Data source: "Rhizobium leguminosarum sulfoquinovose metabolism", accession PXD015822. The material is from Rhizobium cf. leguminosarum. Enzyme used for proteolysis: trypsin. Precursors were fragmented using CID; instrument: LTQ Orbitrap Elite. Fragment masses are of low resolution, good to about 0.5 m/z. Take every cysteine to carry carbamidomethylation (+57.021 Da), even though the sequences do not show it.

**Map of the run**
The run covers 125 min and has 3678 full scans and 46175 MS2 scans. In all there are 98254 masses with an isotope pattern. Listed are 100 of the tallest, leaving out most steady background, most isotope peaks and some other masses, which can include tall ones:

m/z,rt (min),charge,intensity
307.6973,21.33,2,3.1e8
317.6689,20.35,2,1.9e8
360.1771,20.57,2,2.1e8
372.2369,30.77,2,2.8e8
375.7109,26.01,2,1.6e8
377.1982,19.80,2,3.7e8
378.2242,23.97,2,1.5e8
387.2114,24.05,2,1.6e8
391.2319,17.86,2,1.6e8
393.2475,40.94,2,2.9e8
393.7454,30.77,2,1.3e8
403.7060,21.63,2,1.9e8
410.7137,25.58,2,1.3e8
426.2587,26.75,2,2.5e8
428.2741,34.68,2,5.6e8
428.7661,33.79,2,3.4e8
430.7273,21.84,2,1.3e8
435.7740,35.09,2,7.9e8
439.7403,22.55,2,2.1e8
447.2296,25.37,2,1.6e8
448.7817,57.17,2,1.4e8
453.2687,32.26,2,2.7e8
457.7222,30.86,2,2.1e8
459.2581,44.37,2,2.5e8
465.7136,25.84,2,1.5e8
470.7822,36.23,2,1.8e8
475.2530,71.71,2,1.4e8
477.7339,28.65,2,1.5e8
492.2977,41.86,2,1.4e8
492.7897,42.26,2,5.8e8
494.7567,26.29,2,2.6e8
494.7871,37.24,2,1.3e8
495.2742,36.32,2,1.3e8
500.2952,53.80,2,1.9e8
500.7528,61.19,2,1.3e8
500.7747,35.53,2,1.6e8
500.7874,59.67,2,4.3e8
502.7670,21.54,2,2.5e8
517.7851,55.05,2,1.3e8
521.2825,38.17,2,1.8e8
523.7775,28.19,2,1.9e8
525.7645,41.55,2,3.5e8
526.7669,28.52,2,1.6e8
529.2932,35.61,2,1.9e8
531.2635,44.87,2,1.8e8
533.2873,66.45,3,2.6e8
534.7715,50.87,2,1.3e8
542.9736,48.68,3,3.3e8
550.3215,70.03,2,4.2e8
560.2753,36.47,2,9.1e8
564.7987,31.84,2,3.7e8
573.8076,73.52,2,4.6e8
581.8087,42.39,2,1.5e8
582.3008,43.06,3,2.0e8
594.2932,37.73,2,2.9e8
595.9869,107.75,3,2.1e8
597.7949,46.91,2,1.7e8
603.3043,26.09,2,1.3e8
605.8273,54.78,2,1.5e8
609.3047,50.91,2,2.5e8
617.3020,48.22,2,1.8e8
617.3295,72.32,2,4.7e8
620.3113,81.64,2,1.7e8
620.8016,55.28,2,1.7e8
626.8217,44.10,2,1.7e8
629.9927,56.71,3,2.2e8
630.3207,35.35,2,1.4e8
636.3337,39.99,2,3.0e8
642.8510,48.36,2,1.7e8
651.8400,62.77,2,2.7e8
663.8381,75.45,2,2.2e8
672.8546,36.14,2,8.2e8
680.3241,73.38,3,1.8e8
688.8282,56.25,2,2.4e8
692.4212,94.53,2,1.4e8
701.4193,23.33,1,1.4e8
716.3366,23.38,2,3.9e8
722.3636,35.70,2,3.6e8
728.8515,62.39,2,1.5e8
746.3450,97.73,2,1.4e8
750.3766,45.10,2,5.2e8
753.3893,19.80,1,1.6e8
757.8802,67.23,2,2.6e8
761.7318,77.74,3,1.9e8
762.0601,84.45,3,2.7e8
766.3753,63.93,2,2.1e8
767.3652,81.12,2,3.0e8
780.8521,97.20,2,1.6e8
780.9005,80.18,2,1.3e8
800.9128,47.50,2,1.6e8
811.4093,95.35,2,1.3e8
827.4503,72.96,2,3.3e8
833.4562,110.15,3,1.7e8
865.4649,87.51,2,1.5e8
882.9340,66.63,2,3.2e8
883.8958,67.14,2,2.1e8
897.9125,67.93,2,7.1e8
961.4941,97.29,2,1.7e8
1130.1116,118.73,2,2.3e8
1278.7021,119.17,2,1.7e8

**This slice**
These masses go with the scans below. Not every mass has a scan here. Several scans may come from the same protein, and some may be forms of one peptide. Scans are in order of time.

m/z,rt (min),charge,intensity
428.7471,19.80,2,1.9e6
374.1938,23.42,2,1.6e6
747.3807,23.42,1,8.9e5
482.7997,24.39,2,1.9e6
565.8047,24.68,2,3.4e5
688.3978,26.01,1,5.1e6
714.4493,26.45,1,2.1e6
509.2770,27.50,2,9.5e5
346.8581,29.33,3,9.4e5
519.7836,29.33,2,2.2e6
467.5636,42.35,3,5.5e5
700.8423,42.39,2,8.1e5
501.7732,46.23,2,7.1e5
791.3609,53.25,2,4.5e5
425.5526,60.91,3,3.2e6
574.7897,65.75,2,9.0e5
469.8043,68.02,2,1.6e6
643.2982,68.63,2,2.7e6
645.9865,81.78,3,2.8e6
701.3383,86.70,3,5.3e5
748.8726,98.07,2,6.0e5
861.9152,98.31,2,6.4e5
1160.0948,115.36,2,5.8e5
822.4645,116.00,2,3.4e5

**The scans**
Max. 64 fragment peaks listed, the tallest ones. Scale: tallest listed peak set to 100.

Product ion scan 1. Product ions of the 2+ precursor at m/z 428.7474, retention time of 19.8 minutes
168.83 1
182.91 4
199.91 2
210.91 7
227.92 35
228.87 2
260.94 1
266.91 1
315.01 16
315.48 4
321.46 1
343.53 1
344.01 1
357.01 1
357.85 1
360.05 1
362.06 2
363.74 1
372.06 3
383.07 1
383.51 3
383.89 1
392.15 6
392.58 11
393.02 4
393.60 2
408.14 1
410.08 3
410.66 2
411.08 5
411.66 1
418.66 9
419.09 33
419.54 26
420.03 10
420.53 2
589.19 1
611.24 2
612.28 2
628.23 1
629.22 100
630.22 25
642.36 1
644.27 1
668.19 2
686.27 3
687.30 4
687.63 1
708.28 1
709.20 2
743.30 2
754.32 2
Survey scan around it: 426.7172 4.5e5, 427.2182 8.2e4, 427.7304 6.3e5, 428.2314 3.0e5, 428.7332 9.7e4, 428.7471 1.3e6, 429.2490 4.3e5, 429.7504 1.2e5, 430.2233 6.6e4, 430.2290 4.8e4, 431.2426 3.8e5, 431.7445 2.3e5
Peak labels: 629.22 y6, 315.01 y6^2, 743.30 y7 +N, 227.92 b2 +IN, 210.91 b2-17, 419.54 prec-18^2, 630.22 y6+i
Best match: INPTAVNK
Confidence in the match: fair
Protein: Polyhydroxyalkanoate depolymerase (phaZ, A0A6N9ZLN3, Rhizobium laguerreae), if the peptide is right

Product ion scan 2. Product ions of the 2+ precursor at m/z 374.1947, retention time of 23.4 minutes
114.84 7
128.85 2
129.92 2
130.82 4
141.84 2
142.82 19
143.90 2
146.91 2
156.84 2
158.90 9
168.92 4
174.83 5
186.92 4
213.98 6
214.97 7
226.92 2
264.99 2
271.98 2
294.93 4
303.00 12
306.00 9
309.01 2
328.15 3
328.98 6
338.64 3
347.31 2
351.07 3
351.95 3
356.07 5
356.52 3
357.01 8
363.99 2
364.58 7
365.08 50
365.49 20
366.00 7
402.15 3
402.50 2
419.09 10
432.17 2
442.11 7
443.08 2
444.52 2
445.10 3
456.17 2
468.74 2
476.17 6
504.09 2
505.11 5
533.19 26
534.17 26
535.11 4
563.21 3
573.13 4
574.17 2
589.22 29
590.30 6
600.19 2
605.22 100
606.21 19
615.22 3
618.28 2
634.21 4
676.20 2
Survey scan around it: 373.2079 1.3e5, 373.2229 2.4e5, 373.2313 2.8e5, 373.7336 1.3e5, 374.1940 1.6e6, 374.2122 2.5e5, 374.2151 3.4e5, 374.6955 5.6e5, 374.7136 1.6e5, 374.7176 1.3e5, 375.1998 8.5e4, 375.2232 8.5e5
Peak labels: 306.00 y2 +MR, 419.09 y3 +I, 534.17 y4 +D, 605.22 y5 +A, 303.00 y5^2, 676.20 y6 +A, 142.82 b2 +AA, 213.98 b3 +A, 328.98 b4 +D, 442.11 b5 +I, 573.13 b6 +M, 365.08 prec-18^2, 443.08 b5+i, 535.11 y4+i, 574.17 b6+i, 606.21 y5+i
Best match: AAADIMR
Confidence in the match: firm
Protein: Polyhydroxyalkanoate depolymerase (phaZ, A0A6N9ZLN3, Rhizobium laguerreae)

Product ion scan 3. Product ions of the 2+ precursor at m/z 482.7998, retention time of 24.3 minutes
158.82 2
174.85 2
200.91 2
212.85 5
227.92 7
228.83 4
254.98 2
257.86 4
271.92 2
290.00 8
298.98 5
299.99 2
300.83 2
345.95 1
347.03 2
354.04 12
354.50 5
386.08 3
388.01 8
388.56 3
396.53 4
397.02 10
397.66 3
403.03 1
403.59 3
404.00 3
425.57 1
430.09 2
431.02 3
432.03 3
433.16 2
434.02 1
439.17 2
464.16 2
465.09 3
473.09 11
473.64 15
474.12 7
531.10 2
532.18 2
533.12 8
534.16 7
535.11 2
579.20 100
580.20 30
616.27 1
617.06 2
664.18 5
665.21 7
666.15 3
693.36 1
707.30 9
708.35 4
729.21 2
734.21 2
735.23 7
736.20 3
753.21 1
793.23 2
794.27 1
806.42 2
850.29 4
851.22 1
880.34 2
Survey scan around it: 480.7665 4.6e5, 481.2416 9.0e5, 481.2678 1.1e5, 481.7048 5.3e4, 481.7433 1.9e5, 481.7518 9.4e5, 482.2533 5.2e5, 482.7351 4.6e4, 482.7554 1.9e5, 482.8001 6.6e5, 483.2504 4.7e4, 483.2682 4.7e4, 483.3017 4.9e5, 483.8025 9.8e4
Peak labels: 271.92 y2 +PR, 579.20 y5 +PPI, 707.30 y6 +K, 354.04 y6^2, 158.82 b2 +SA, 386.08 b4 +VK, 473.64 prec-18^2, 708.35 y6+i
Best match: SAVKPPIPR
Confidence in the match: tentative
Could also be: SAVKPPLPR (tentative)
These differ only by I and L, which have the same mass.
Protein: Polyhydroxyalkanoate depolymerase (phaZ, A0A6N9ZLN3, Rhizobium laguerreae)

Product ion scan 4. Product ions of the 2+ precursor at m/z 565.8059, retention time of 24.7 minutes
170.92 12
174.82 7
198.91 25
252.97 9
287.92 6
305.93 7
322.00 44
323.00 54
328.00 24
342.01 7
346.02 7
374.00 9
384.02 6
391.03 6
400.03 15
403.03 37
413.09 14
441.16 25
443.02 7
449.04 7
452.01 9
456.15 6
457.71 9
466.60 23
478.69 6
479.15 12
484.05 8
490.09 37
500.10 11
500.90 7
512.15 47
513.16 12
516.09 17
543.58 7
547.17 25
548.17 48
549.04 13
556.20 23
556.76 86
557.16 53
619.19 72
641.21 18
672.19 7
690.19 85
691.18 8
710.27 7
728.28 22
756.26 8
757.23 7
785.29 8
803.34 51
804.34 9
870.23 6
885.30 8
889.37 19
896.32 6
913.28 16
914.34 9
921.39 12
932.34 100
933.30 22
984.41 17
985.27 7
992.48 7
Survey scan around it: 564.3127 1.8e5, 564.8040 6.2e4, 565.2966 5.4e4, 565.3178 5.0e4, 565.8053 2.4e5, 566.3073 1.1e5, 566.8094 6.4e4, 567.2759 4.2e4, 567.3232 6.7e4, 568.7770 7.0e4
Peak labels: 346.02 y3 +QAK, 403.03 y4 +G, 490.09 y5 +S, 619.19 y6 +E, 690.19 y7 +A, 803.34 y8 +L, 932.34 y9 +E, 466.60 y9^2, 516.09 y10^2 +V, 198.91 b2 +VV, 328.00 b3 +E, 441.16 b4 +L, 512.15 b5 +A, 641.21 b6 +E, 728.28 b7 +S, 913.28 b9 +GQ, 984.41 b10 +A, 672.19 y7-18, 457.71 y9-18^2, 710.27 b7-18, 896.32 b9-17, 170.92 a2, 413.09 a4, 885.30 a9, 556.76 prec-18^2, 513.16 b5+i, 691.18 y7+i, 804.34 y8+i, 933.30 y9+i, 985.27 b10+i
Best match: VVELAESGQAK
Confidence in the match: firm
Protein: Formate--tetrahydrofolate ligase (fhs, B5ZYA2, Rhizobium leguminosarum)

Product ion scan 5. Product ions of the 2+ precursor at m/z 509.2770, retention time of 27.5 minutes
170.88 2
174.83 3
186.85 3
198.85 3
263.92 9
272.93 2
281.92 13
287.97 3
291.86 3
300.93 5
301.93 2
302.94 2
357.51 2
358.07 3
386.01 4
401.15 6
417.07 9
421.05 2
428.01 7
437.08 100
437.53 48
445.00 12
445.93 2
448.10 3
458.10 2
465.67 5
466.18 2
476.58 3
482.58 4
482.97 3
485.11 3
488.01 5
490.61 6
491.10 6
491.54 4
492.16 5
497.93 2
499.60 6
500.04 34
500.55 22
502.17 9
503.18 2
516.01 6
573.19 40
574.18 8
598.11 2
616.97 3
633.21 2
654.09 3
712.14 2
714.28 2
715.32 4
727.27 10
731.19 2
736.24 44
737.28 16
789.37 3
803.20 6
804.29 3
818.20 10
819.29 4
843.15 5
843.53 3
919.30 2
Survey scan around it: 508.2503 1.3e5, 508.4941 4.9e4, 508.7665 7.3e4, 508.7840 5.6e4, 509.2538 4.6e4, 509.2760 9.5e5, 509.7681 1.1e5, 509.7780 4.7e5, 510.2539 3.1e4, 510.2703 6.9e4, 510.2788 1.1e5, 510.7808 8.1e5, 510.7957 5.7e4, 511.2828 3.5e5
Peak labels: 287.97 y2 +LR, 401.15 y3 +L, 502.17 y4 +T, 573.19 y5 +A, 736.24 y6 +Y, 437.08 y7^2 +H, 281.92 b3 +SGH, 445.00 b4 +Y, 516.01 b5 +A, 485.11 y4-17, 263.92 b3-18, 712.14 b7-18, 417.07 a4, 488.01 a5, 500.04 prec-18^2, 445.93 b4+i, 503.18 y4+i, 574.18 y5+i, 737.28 y6+i
Best match: SGHYATLLR
Confidence in the match: firm
Protein: Polyhydroxyalkanoate depolymerase (phaZ, A0A6N9ZLN3, Rhizobium laguerreae)

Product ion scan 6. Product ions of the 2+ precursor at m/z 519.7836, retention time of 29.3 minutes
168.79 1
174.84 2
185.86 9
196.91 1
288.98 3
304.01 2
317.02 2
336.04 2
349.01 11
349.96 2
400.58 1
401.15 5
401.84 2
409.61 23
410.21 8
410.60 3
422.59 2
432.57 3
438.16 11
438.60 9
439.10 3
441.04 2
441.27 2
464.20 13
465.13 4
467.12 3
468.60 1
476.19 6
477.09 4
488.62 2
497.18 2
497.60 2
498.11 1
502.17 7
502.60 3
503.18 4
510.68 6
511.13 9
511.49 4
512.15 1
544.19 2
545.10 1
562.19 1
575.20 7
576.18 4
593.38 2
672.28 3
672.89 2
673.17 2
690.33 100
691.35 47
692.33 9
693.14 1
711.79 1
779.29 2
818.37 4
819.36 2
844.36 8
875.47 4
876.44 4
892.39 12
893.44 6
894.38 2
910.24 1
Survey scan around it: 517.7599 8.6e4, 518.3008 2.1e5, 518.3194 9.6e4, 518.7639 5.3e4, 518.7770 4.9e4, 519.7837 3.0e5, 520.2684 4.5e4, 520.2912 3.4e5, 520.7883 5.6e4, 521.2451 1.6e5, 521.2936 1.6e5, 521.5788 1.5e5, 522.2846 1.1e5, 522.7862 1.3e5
Peak labels: 464.20 y4, 690.33 y6 +PE, 818.37 y7 +K, 409.61 y7^2, 875.47 y8 +G, 438.16 y8^2, 349.01 b3 +YGK, 779.29 b7, 892.39 b8 +L, 672.28 y6-18, 510.68 prec-18^2, 465.13 y4+i, 691.35 y6+i, 819.36 y7+i, 893.44 b8+i
Best match: YGKPEFGLK
Confidence in the match: firm
Protein: Polyhydroxyalkanoate depolymerase (phaZ, A0A6N9ZLN3, Rhizobium laguerreae)

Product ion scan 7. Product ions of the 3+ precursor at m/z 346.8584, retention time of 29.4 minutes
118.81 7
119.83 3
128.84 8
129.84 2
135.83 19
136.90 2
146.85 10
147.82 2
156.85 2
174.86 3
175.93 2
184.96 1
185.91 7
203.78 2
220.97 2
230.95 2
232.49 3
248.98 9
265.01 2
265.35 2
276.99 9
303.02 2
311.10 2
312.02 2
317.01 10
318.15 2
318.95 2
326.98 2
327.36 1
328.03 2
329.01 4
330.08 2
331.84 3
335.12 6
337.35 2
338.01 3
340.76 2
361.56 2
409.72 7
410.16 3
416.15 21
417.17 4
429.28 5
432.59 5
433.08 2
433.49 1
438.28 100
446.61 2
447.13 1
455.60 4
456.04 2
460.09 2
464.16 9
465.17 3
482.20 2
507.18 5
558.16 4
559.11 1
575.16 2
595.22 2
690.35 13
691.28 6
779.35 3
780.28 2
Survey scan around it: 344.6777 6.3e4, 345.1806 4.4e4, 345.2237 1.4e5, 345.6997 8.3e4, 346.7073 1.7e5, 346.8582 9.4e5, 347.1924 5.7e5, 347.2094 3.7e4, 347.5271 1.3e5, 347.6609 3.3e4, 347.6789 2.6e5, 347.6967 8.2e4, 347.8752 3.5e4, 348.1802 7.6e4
Same neutral mass as scan 6, at another charge and at about the same time. Recurring here: scan 6's b7, y4, y6, y7^2 and y8^2.
Peak labels: 146.85 y1 +K, 317.01 y3 +GL, 464.16 y4 +F, 232.49 y4^2, 690.35 y6 +PE, 409.72 y7^2 +K, 438.28 y8^2 +G, 361.56 b6^2, 779.35 b7 +G, 135.83 Y immonium, 465.17 y4+i, 691.28 y6+i
Best match: YGKPEFGLK
Confidence in the match: firm
Protein: Polyhydroxyalkanoate depolymerase (phaZ, A0A6N9ZLN3, Rhizobium laguerreae)

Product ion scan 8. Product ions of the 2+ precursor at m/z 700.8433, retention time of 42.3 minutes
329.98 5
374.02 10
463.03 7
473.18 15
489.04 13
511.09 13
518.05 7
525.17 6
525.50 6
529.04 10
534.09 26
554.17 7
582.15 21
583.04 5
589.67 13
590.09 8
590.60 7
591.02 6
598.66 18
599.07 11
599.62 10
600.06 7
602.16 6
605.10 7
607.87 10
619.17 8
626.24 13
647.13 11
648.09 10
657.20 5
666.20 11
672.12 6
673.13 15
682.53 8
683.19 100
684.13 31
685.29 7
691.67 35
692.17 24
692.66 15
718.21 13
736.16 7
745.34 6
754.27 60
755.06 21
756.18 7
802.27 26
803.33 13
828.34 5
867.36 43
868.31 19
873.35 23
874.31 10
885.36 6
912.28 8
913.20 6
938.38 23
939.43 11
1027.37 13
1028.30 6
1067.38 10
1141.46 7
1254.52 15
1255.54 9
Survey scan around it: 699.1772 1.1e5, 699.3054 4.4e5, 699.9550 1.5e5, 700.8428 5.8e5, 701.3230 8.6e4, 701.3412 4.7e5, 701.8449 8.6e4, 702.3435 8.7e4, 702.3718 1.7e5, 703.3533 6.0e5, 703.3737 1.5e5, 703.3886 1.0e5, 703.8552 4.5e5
Peak labels: 374.02 y3 +NLK, 489.04 y4 +D, 626.24 y5 +H, 683.19 y6 +G, 754.27 y7 +A, 867.36 y8 +L, 938.38 y9 +A, 1067.38 y10 +E, 598.66 y11^2 +E, 463.03 b4, 534.09 b5 +A, 647.13 b6 +L, 718.21 b7 +A, 912.28 b9 +GH, 1027.37 b10 +D, 1141.46 b11 +N, 1254.52 b12 +L, 666.20 y6-17, 525.17 y10-18^2, 691.67 prec-18^2, 684.13 y6+i, 868.31 y8+i, 939.43 y9+i, 1028.30 b10+i, 1255.54 b12+i
Best match: GFEEALAGHDNLK
Confidence in the match: firm
Protein: Sugar ABC transporter substrate-binding protein (A4A59_24140, A0A154IEZ1, Rhizobium leguminosarum)

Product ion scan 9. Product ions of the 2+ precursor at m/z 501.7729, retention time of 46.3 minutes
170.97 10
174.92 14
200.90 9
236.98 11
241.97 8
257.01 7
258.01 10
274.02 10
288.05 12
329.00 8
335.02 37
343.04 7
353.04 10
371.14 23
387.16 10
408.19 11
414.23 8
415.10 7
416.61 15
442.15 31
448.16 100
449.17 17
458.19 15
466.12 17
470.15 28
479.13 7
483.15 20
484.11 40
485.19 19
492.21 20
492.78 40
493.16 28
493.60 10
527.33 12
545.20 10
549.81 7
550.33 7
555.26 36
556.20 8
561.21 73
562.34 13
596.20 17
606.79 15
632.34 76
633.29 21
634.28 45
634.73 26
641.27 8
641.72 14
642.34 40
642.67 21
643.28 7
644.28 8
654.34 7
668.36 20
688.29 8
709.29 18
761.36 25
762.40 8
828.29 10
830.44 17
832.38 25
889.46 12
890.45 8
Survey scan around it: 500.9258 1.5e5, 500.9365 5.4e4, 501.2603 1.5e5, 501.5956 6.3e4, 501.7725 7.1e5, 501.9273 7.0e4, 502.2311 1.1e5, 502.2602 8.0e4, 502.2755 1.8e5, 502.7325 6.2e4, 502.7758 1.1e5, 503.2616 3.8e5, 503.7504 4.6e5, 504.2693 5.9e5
Peak labels: 174.92 y1 +R, 335.02 y2 +C, 448.16 y3 +L, 561.21 y4 +I, 632.34 y5 +A, 761.36 y6 +E, 832.38 y7 +A, 889.46 y8 +G, 170.97 b2 +LG, 241.97 b3 +A, 371.14 b4 +E, 442.15 b5 +A, 555.26 b6 +I, 668.36 b7 +L, 828.29 b8 +C, 353.04 b4-18, 414.23 a5, 492.78 prec-18^2, 449.17 y3+i, 556.20 b6+i, 562.34 y4+i, 633.29 y5+i, 762.40 y6+i, 890.45 y8+i
Best match: LGAEAILCR
Confidence in the match: firm
Protein: Formate--tetrahydrofolate ligase (fhs, B5ZYA2, Rhizobium leguminosarum)

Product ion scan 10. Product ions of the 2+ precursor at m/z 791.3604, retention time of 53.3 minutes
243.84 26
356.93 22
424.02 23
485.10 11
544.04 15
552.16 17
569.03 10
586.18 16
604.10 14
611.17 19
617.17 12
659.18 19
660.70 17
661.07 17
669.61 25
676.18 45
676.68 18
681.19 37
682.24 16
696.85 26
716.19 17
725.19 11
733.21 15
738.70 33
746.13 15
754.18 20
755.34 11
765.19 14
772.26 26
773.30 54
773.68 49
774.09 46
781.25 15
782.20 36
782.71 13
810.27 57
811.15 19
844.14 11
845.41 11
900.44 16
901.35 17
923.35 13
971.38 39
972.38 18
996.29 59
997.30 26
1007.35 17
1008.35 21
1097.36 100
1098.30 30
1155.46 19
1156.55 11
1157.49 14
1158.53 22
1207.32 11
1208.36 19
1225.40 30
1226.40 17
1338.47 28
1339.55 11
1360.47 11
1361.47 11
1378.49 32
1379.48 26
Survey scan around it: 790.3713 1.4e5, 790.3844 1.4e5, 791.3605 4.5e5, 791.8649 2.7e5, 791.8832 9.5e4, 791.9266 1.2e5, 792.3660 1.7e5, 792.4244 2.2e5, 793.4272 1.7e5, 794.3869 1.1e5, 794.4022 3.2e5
Peak labels: 424.02 y4, 552.16 y5 +Q, 681.19 y6 +E, 810.27 y7 +E, 996.29 y8 +W, 1097.36 y9 +T, 1225.40 y10 +Q, 1338.47 y11 +L, 669.61 y11^2, 243.84 b2 +DQ, 356.93 b3 +L, 485.10 b4 +Q, 586.18 b5 +T, 772.26 b6 +W, 901.35 b7 +E, 1378.49 b11, 1208.36 y10-17, 569.03 b5-17, 754.18 b6-18, 1360.47 b11-18, 782.20 prec-18^2, 682.24 y6+i, 755.34 b6-18+i, 811.15 y7+i, 997.30 y8+i, 1098.30 y9+i, 1226.40 y10+i, 1339.55 y11+i, 1379.48 b11+i
Best match: DQLQTWEEQGYGK
Confidence in the match: firm
Protein: Formate--tetrahydrofolate ligase (fhs, B5ZYA2, Rhizobium leguminosarum)

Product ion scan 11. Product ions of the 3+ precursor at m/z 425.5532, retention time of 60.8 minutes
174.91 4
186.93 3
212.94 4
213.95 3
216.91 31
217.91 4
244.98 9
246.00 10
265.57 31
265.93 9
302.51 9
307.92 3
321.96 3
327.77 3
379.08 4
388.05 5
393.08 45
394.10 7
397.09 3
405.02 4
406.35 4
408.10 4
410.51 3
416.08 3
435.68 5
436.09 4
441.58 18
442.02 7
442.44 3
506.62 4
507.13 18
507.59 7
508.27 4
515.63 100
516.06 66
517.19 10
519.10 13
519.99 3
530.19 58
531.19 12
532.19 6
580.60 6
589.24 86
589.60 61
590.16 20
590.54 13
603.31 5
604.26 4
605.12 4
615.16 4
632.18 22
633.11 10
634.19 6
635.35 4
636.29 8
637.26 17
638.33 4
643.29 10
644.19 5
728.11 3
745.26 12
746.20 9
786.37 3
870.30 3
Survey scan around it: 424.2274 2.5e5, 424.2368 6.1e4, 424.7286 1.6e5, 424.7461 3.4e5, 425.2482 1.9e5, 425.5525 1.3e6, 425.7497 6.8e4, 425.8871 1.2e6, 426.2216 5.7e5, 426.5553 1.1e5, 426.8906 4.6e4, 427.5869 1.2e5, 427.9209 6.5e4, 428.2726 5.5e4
Peak labels: 246.00 y2 +AR, 393.08 y3 +F, 530.19 y4 +H, 265.57 y4^2, 643.29 y5 +L, 870.30 y7 +NL, 435.68 y7^2, 516.06 y8^2 +C, 589.24 y9^2 +F, 244.98 b2 +PF, 405.02 b3 +C, 519.10 b4 +N, 632.18 b5 +L, 745.26 b6 +L, 441.58 b7^2 +H, 216.91 a2, 394.10 y3+i, 519.99 b4+i, 531.19 y4+i, 633.11 b5+i, 644.19 y5+i
Best match: PFCNLLHFAR
Confidence in the match: firm
Protein: Polyhydroxyalkanoate depolymerase (phaZ, A0A6N9ZLN3, Rhizobium laguerreae)

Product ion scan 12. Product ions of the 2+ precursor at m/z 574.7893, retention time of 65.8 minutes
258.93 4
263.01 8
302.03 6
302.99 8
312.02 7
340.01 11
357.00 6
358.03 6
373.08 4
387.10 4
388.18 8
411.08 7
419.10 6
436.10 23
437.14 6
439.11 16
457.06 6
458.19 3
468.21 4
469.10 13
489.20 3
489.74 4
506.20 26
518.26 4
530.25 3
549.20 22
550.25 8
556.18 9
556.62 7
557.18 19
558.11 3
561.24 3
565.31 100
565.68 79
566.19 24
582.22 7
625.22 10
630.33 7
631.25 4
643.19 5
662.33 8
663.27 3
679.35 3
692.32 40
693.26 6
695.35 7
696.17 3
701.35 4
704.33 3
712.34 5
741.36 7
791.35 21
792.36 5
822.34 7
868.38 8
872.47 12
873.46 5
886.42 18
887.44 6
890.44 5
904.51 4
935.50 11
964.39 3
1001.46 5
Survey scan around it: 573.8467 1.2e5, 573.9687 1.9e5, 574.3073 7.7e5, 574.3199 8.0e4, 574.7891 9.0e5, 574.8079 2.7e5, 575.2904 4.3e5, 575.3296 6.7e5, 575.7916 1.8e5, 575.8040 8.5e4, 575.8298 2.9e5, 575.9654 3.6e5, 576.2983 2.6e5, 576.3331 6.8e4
Peak labels: 263.01 y2 +PF, 419.10 y3 +R, 506.20 y4 +S, 692.32 y5 +W, 791.35 y6 +V, 890.44 y7 +V, 358.03 b3 +EEV, 643.19 b5 +VW, 886.42 b7 +SR, 489.20 y4-17, 872.47 y7-18, 1001.46 y8-18, 340.01 b3-18, 439.11 b4-18, 625.22 b5-18, 712.34 b6-18, 868.38 b7-18, 565.31 prec-18^2, 693.26 y5+i, 792.36 y6+i, 887.44 b7+i
Best match: EEVVWSRPF
Confidence in the match: firm
Protein: Polyhydroxyalkanoate depolymerase (phaZ, A0A6N9ZLN3, Rhizobium laguerreae)

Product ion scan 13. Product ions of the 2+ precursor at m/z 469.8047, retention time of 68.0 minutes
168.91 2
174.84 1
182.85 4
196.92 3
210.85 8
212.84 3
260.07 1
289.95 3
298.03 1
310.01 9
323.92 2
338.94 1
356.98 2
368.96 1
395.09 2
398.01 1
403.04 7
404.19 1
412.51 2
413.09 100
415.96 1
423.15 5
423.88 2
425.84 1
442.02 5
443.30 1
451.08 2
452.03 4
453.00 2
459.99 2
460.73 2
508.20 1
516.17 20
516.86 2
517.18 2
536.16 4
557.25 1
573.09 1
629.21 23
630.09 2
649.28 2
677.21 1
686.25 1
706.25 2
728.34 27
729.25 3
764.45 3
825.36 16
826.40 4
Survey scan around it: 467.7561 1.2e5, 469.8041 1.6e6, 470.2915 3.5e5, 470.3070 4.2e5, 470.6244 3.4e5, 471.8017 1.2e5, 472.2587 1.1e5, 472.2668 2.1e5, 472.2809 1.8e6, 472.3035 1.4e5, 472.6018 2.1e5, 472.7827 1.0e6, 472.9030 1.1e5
Peak labels: 289.95 y2 +DR, 403.04 y3 +L, 516.17 y4 +L, 629.21 y5 +I, 728.34 y6 +V, 825.36 y7 +P, 413.09 y7^2, 210.85 b2 +IP, 310.01 b3 +V, 423.15 b4 +I, 536.16 b5 +L, 764.45 b7 +LD, 182.85 a2, 395.09 a4, 460.73 prec-18^2, 404.19 y3+i, 630.09 y5+i, 729.25 y6+i, 826.40 y7+i
Best match: IPVILLDR
Confidence in the match: firm
Protein: Sugar ABC transporter substrate-binding protein (A4A59_24140, A0A154IEZ1, Rhizobium leguminosarum)

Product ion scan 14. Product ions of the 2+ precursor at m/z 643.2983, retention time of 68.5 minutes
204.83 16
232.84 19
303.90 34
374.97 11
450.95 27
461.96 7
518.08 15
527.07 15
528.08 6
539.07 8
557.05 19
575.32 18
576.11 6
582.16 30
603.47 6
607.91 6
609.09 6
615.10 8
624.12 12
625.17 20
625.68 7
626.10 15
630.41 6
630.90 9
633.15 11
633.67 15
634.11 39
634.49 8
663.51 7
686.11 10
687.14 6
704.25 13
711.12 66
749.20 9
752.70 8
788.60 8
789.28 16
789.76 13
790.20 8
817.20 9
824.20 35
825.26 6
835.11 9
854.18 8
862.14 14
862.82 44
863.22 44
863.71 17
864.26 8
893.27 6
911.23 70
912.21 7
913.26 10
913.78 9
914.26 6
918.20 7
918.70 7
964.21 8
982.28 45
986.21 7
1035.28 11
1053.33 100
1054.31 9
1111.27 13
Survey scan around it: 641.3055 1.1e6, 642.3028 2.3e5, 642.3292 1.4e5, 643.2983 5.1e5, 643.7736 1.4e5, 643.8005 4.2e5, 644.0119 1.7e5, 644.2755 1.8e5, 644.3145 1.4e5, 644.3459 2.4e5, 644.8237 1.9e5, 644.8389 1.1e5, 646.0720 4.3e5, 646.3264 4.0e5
Peak labels: 450.95 y3 +FER, 582.16 y4 +M, 711.12 y5 +E, 824.20 y6 +L, 911.23 y7 +S, 982.28 y8 +A, 1053.33 y9 +A, 527.07 y9^2, 232.84 b2 +TM, 374.97 b4 +AA, 461.96 b5 +S, 704.25 b7 +LE, 835.11 b8 +M, 1111.27 b10 +FE, 893.27 y7-18, 1035.28 y9-18, 518.08 y9-18^2, 557.05 b6-18, 686.11 b7-18, 817.20 b8-18, 204.83 a2, 303.90 b3 or y2, 634.11 prec-18^2, 825.26 y6+i, 912.21 y7+i, 1054.31 y9+i
Best match: TMAASLEMFER
Confidence in the match: firm
Protein: Polyhydroxyalkanoate depolymerase (phaZ, A0A6N9ZLN3, Rhizobium laguerreae)

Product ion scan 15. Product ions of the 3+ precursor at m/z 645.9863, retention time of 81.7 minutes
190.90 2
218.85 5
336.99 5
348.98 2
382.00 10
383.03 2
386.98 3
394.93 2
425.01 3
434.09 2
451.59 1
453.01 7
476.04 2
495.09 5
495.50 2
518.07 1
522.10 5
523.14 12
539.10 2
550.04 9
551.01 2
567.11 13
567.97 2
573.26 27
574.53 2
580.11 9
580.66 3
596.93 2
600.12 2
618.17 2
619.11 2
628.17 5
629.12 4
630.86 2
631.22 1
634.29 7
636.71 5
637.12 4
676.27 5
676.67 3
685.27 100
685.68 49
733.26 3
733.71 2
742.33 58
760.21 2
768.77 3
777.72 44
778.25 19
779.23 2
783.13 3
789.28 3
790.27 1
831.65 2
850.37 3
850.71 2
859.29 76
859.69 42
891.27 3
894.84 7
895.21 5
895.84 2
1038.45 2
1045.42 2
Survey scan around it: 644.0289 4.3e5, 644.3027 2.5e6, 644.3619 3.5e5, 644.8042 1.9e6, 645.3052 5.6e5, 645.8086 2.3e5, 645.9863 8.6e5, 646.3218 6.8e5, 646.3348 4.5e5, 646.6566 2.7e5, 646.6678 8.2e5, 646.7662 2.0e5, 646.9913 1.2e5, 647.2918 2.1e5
Peak labels: 476.04 y4, 1045.42 y9, 523.14 y9^2, 580.11 y10^2 +N, 636.71 y11^2 +L, 685.27 y12^2 +P, 742.33 y13^2 +N, 777.72 y14^2 +A, 859.29 y15^2 +Y, 573.26 y15^3, 894.84 y16^2 +A, 218.85 b2 +FA, 382.00 b3 +Y, 453.01 b4 +A, 567.11 b5 +N, 891.27 b8 +PLN, 733.26 y13-18^2, 768.77 y14-18^2, 550.04 b5-17, 383.03 b3+i, 551.01 b5-17+i, 567.97 b5+i
Best match: FAYANPLNPFSHTPFGR
Confidence in the match: firm
Protein: Polyhydroxyalkanoate depolymerase (phaZ, A0A6N9ZLN3, Rhizobium laguerreae)

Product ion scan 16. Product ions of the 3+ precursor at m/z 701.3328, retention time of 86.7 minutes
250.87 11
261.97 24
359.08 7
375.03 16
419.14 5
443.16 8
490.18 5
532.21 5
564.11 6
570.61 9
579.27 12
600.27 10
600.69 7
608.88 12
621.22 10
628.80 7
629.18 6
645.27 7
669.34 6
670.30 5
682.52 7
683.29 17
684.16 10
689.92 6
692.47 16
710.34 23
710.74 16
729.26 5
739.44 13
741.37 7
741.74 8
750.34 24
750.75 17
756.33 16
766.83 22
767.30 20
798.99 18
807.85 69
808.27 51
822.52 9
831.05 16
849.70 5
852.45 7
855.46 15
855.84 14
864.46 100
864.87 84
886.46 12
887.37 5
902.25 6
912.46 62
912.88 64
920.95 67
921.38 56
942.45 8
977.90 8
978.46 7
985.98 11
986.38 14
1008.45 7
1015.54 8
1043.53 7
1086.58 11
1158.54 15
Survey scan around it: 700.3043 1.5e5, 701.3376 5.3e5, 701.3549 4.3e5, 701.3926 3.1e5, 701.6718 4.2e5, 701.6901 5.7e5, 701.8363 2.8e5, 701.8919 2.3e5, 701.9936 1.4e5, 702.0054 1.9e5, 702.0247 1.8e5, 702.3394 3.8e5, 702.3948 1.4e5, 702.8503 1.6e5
Peak labels: 419.14 y3 +PFR, 490.18 y4 +A, 621.22 y5 +M, 692.47 y6 +A, 628.80 y11^2, 710.34 y12^2 +Y, 766.83 y13^2 +L, 831.05 y14^2 +Q, 912.88 y15^2 +Y, 608.88 y15^3, 986.38 y16^2 +F, 683.29 b5, 741.74 b12^2, 684.16 b5+i
Best match: MFYQLYELNHAAMAPFR
Confidence in the match: good
Protein: Polyhydroxyalkanoate depolymerase (phaZ, A0A6N9ZLN3, Rhizobium laguerreae)

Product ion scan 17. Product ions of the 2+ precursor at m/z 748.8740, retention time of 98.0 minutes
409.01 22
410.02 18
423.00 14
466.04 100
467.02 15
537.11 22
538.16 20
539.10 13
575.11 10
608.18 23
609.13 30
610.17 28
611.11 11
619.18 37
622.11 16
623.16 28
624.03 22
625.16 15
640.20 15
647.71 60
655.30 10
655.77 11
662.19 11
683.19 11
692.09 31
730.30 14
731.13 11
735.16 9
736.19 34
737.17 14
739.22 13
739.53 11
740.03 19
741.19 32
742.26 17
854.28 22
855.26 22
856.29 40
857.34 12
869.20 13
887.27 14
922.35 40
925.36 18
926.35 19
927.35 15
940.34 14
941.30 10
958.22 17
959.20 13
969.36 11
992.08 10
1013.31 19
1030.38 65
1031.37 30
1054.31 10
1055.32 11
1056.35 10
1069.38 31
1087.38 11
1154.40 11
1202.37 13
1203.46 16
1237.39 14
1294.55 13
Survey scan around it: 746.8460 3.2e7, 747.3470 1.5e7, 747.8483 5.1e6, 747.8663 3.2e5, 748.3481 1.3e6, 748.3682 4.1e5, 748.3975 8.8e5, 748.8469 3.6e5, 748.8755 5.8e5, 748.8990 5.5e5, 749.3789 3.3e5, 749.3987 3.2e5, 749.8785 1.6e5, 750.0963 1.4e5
Peak labels: 423.00 y3 +YLK, 623.16 y5 +EA, 736.19 y6 +L, 922.35 y8 +DA, 1069.38 y9 +F, 619.18 y11^2 +PA, 1294.55 y12 +G, 647.71 y12^2, 683.19 y13^2 +A, 575.11 b6, 856.29 b9-18, 1237.39 b12 or y11, 740.03 prec-18^2, 737.17 y6+i, 857.34 b9-18+i
Best match: MAGPAFDALEAYLK
Confidence in the match: firm
Protein: Sugar ABC transporter substrate-binding protein (A4A59_24140, A0A154IEZ1, Rhizobium leguminosarum)

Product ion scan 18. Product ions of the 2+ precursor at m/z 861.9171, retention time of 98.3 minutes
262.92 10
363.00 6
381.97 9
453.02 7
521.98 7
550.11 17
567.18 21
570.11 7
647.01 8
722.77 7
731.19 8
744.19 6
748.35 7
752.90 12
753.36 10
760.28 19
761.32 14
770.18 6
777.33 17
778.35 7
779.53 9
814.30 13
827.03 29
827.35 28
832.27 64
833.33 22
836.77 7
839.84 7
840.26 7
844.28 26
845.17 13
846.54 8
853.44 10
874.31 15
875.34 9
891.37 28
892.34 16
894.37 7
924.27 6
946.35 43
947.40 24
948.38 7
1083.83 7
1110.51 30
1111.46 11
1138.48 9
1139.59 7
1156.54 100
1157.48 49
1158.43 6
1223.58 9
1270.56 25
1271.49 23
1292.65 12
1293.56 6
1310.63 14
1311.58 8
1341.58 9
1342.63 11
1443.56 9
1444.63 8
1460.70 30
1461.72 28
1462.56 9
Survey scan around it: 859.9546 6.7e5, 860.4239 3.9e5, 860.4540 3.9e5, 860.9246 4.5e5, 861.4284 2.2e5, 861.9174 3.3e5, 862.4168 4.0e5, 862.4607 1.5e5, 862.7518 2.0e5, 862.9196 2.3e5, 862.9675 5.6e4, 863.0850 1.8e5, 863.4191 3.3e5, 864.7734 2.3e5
Against scan 15, the neutral mass is about 213.12 Da lighter. The peaks in common include scan 15's b3, b4, b5 and b8. Moved by the same mass, divided by the ion's charge: scan 15's y9 to 832.27 (y7 here), y15^2 to 752.90 (y13^2 here).
Peak labels: 832.27 y7, 946.35 y8 +N, 1156.54 y10 +PL, 1270.56 y11 +N, 752.90 y13^2 +YA, 381.97 b3 +FAY, 453.02 b4 +A, 567.18 b5 +N, 777.33 b7 +PL, 891.37 b8 +N, 1460.70 b13, 570.11 y5-18, 814.30 y7-18, 1138.48 y10-18, 550.11 b5-17, 760.28 b7-17, 874.31 b8-17, 1342.63 b12-17, 1443.56 b13-17, 779.53 b14^2 or y14-18^2, 1341.58 y12 or b12-18, 778.35 b7+i, 833.33 y7+i, 875.34 b8-17+i, 892.34 b8+i, 947.40 y8+i, 1157.48 y10+i, 1271.49 y11+i, 1444.63 b13-17+i, 1461.72 b13+i
Best match: FAYANPLNPFSHTPF
Confidence in the match: firm
Protein: Polyhydroxyalkanoate depolymerase (phaZ, A0A6N9ZLN3, Rhizobium laguerreae)

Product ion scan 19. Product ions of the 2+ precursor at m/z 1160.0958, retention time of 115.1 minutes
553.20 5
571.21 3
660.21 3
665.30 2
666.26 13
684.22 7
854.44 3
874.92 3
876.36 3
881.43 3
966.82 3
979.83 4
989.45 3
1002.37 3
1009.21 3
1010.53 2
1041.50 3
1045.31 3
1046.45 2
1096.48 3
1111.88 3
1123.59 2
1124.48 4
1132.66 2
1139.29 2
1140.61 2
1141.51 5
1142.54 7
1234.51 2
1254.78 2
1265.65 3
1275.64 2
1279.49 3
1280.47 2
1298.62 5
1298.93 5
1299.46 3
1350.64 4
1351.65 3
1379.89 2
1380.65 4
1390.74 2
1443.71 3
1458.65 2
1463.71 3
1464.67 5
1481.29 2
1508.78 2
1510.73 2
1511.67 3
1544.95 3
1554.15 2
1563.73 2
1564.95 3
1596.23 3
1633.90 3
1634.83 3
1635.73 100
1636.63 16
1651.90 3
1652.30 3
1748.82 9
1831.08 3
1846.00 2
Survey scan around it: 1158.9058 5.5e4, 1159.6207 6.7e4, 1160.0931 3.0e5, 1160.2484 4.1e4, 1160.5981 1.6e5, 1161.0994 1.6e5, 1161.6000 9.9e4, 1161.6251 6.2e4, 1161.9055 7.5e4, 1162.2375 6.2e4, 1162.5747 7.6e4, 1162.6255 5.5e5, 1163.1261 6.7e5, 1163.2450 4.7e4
Peak labels: 660.21 y5, 876.36 y7 +TD, 989.45 y8 +I, 1265.65 y10 +IY, 1380.65 y11 +D, 1635.73 y14 +PSA, 1748.82 y15 +L, 874.92 y15^2, 571.21 b6, 684.22 b7 +L, 1443.71 b14, 1846.00 b17 +TDW, 553.20 b6-18, 666.26 b7-18, 1636.63 y14+i
Best match: GTVEALLPSADIYITDWIDAR
Confidence in the match: firm
Protein: Polyhydroxyalkanoate depolymerase (phaZ, A0A6N9ZLN3, Rhizobium laguerreae)

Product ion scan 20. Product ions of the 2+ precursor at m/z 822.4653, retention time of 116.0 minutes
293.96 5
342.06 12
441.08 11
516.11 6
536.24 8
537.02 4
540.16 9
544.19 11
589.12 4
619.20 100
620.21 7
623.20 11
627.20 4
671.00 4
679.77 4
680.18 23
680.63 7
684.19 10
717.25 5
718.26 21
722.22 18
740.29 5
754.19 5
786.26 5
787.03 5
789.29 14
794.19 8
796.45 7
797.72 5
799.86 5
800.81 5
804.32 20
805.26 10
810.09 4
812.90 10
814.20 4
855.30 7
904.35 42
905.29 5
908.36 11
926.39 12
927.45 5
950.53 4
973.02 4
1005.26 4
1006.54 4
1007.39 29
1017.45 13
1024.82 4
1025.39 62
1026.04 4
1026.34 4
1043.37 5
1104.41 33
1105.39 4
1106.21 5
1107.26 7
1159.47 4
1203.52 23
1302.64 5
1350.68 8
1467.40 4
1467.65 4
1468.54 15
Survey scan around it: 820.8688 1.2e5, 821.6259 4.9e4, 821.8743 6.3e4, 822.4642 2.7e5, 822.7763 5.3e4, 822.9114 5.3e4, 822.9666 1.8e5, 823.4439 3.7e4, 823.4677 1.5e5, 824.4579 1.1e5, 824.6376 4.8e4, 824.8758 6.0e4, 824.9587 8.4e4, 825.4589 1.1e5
Peak labels: 293.96 y2 +FK, 619.20 y5 +PDI, 718.26 y6 +V, 789.29 y7 +A, 904.35 y8 +D, 1017.45 y9 +I, 1104.41 y10 +S, 1203.52 y11 +V, 1302.64 y12 +V, 342.06 b3 +DIL, 441.08 b4 +V, 540.16 b5 +V, 627.20 b6 +S, 740.29 b7 +I, 855.30 b8 +D, 926.39 b9 +A, 1025.39 b10 +V, 1350.68 b13 +PDI, 722.22 b7-18, 908.36 b9-18, 1007.39 b10-18, 620.21 y5+i, 905.29 y8+i, 927.45 b9+i, 1105.39 y10+i
Best match: DILVVSIDAVPDIFK
Confidence in the match: firm
Protein: Sugar ABC transporter substrate-binding protein (A4A59_24140, A0A154IEZ1, Rhizobium leguminosarum)

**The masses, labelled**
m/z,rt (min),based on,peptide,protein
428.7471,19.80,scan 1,INPTAVNK (uncertain),"phaZ, if the peptide is right"
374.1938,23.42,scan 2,AAADIMR,phaZ
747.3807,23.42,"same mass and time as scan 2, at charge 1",AAADIMR,phaZ
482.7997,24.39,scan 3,SAVKPPIPR (I or L uncertain),phaZ
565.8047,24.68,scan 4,VVELAESGQAK,fhs
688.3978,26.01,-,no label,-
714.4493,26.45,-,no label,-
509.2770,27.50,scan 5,SGHYATLLR,phaZ
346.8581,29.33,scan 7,YGKPEFGLK,phaZ
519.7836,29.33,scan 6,YGKPEFGLK,phaZ
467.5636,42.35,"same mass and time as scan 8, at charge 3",GFEEALAGHDNLK,Sugar ABC transporter substrate-binding protein (A0A154IEZ1)
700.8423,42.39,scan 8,GFEEALAGHDNLK,Sugar ABC transporter substrate-binding protein (A0A154IEZ1)
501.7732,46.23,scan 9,LGAEAILCR,fhs
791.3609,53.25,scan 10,DQLQTWEEQGYGK,fhs
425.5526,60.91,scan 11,PFCNLLHFAR,phaZ
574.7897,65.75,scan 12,EEVVWSRPF,phaZ
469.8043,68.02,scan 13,IPVILLDR,Sugar ABC transporter substrate-binding protein (A0A154IEZ1)
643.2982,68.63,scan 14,TMAASLEMFER,phaZ
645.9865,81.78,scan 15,FAYANPLNPFSHTPFGR,phaZ
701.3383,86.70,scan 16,MFYQLYELNHAAMAPFR,phaZ
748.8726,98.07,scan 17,MAGPAFDALEAYLK,Sugar ABC transporter substrate-binding protein (A0A154IEZ1)
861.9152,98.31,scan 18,FAYANPLNPFSHTPF,phaZ
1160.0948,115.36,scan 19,GTVEALLPSADIYITDWIDAR,phaZ
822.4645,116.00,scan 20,DILVVSIDAVPDIFK,Sugar ABC transporter substrate-binding protein (A0A154IEZ1)

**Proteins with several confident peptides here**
- Scans 2, 3, 5, 6, 7, 11, 12, 14, 15, 16, 18 and 19: 11 peptides of Polyhydroxyalkanoate depolymerase (phaZ, A0A6N9ZLN3, Rhizobium laguerreae). These scans cover residues 1-52, 57-65, 78-94, 113-142 and 409-417 of its 425 residues. Scan 1 may belong here too.
- Scans 4, 9 and 10: 3 peptides of Formate--tetrahydrofolate ligase (fhs, B5ZYA2, Rhizobium leguminosarum). These scans cover residues 402-410, 426-436 and 472-484 of its 559 residues.
- Scans 8, 13, 17 and 20: 4 peptides of Sugar ABC transporter substrate-binding protein (A4A59_24140, A0A154IEZ1, Rhizobium leguminosarum). These scans cover residues 107-114, 171-183, 242-256 and 273-286 of its 320 residues.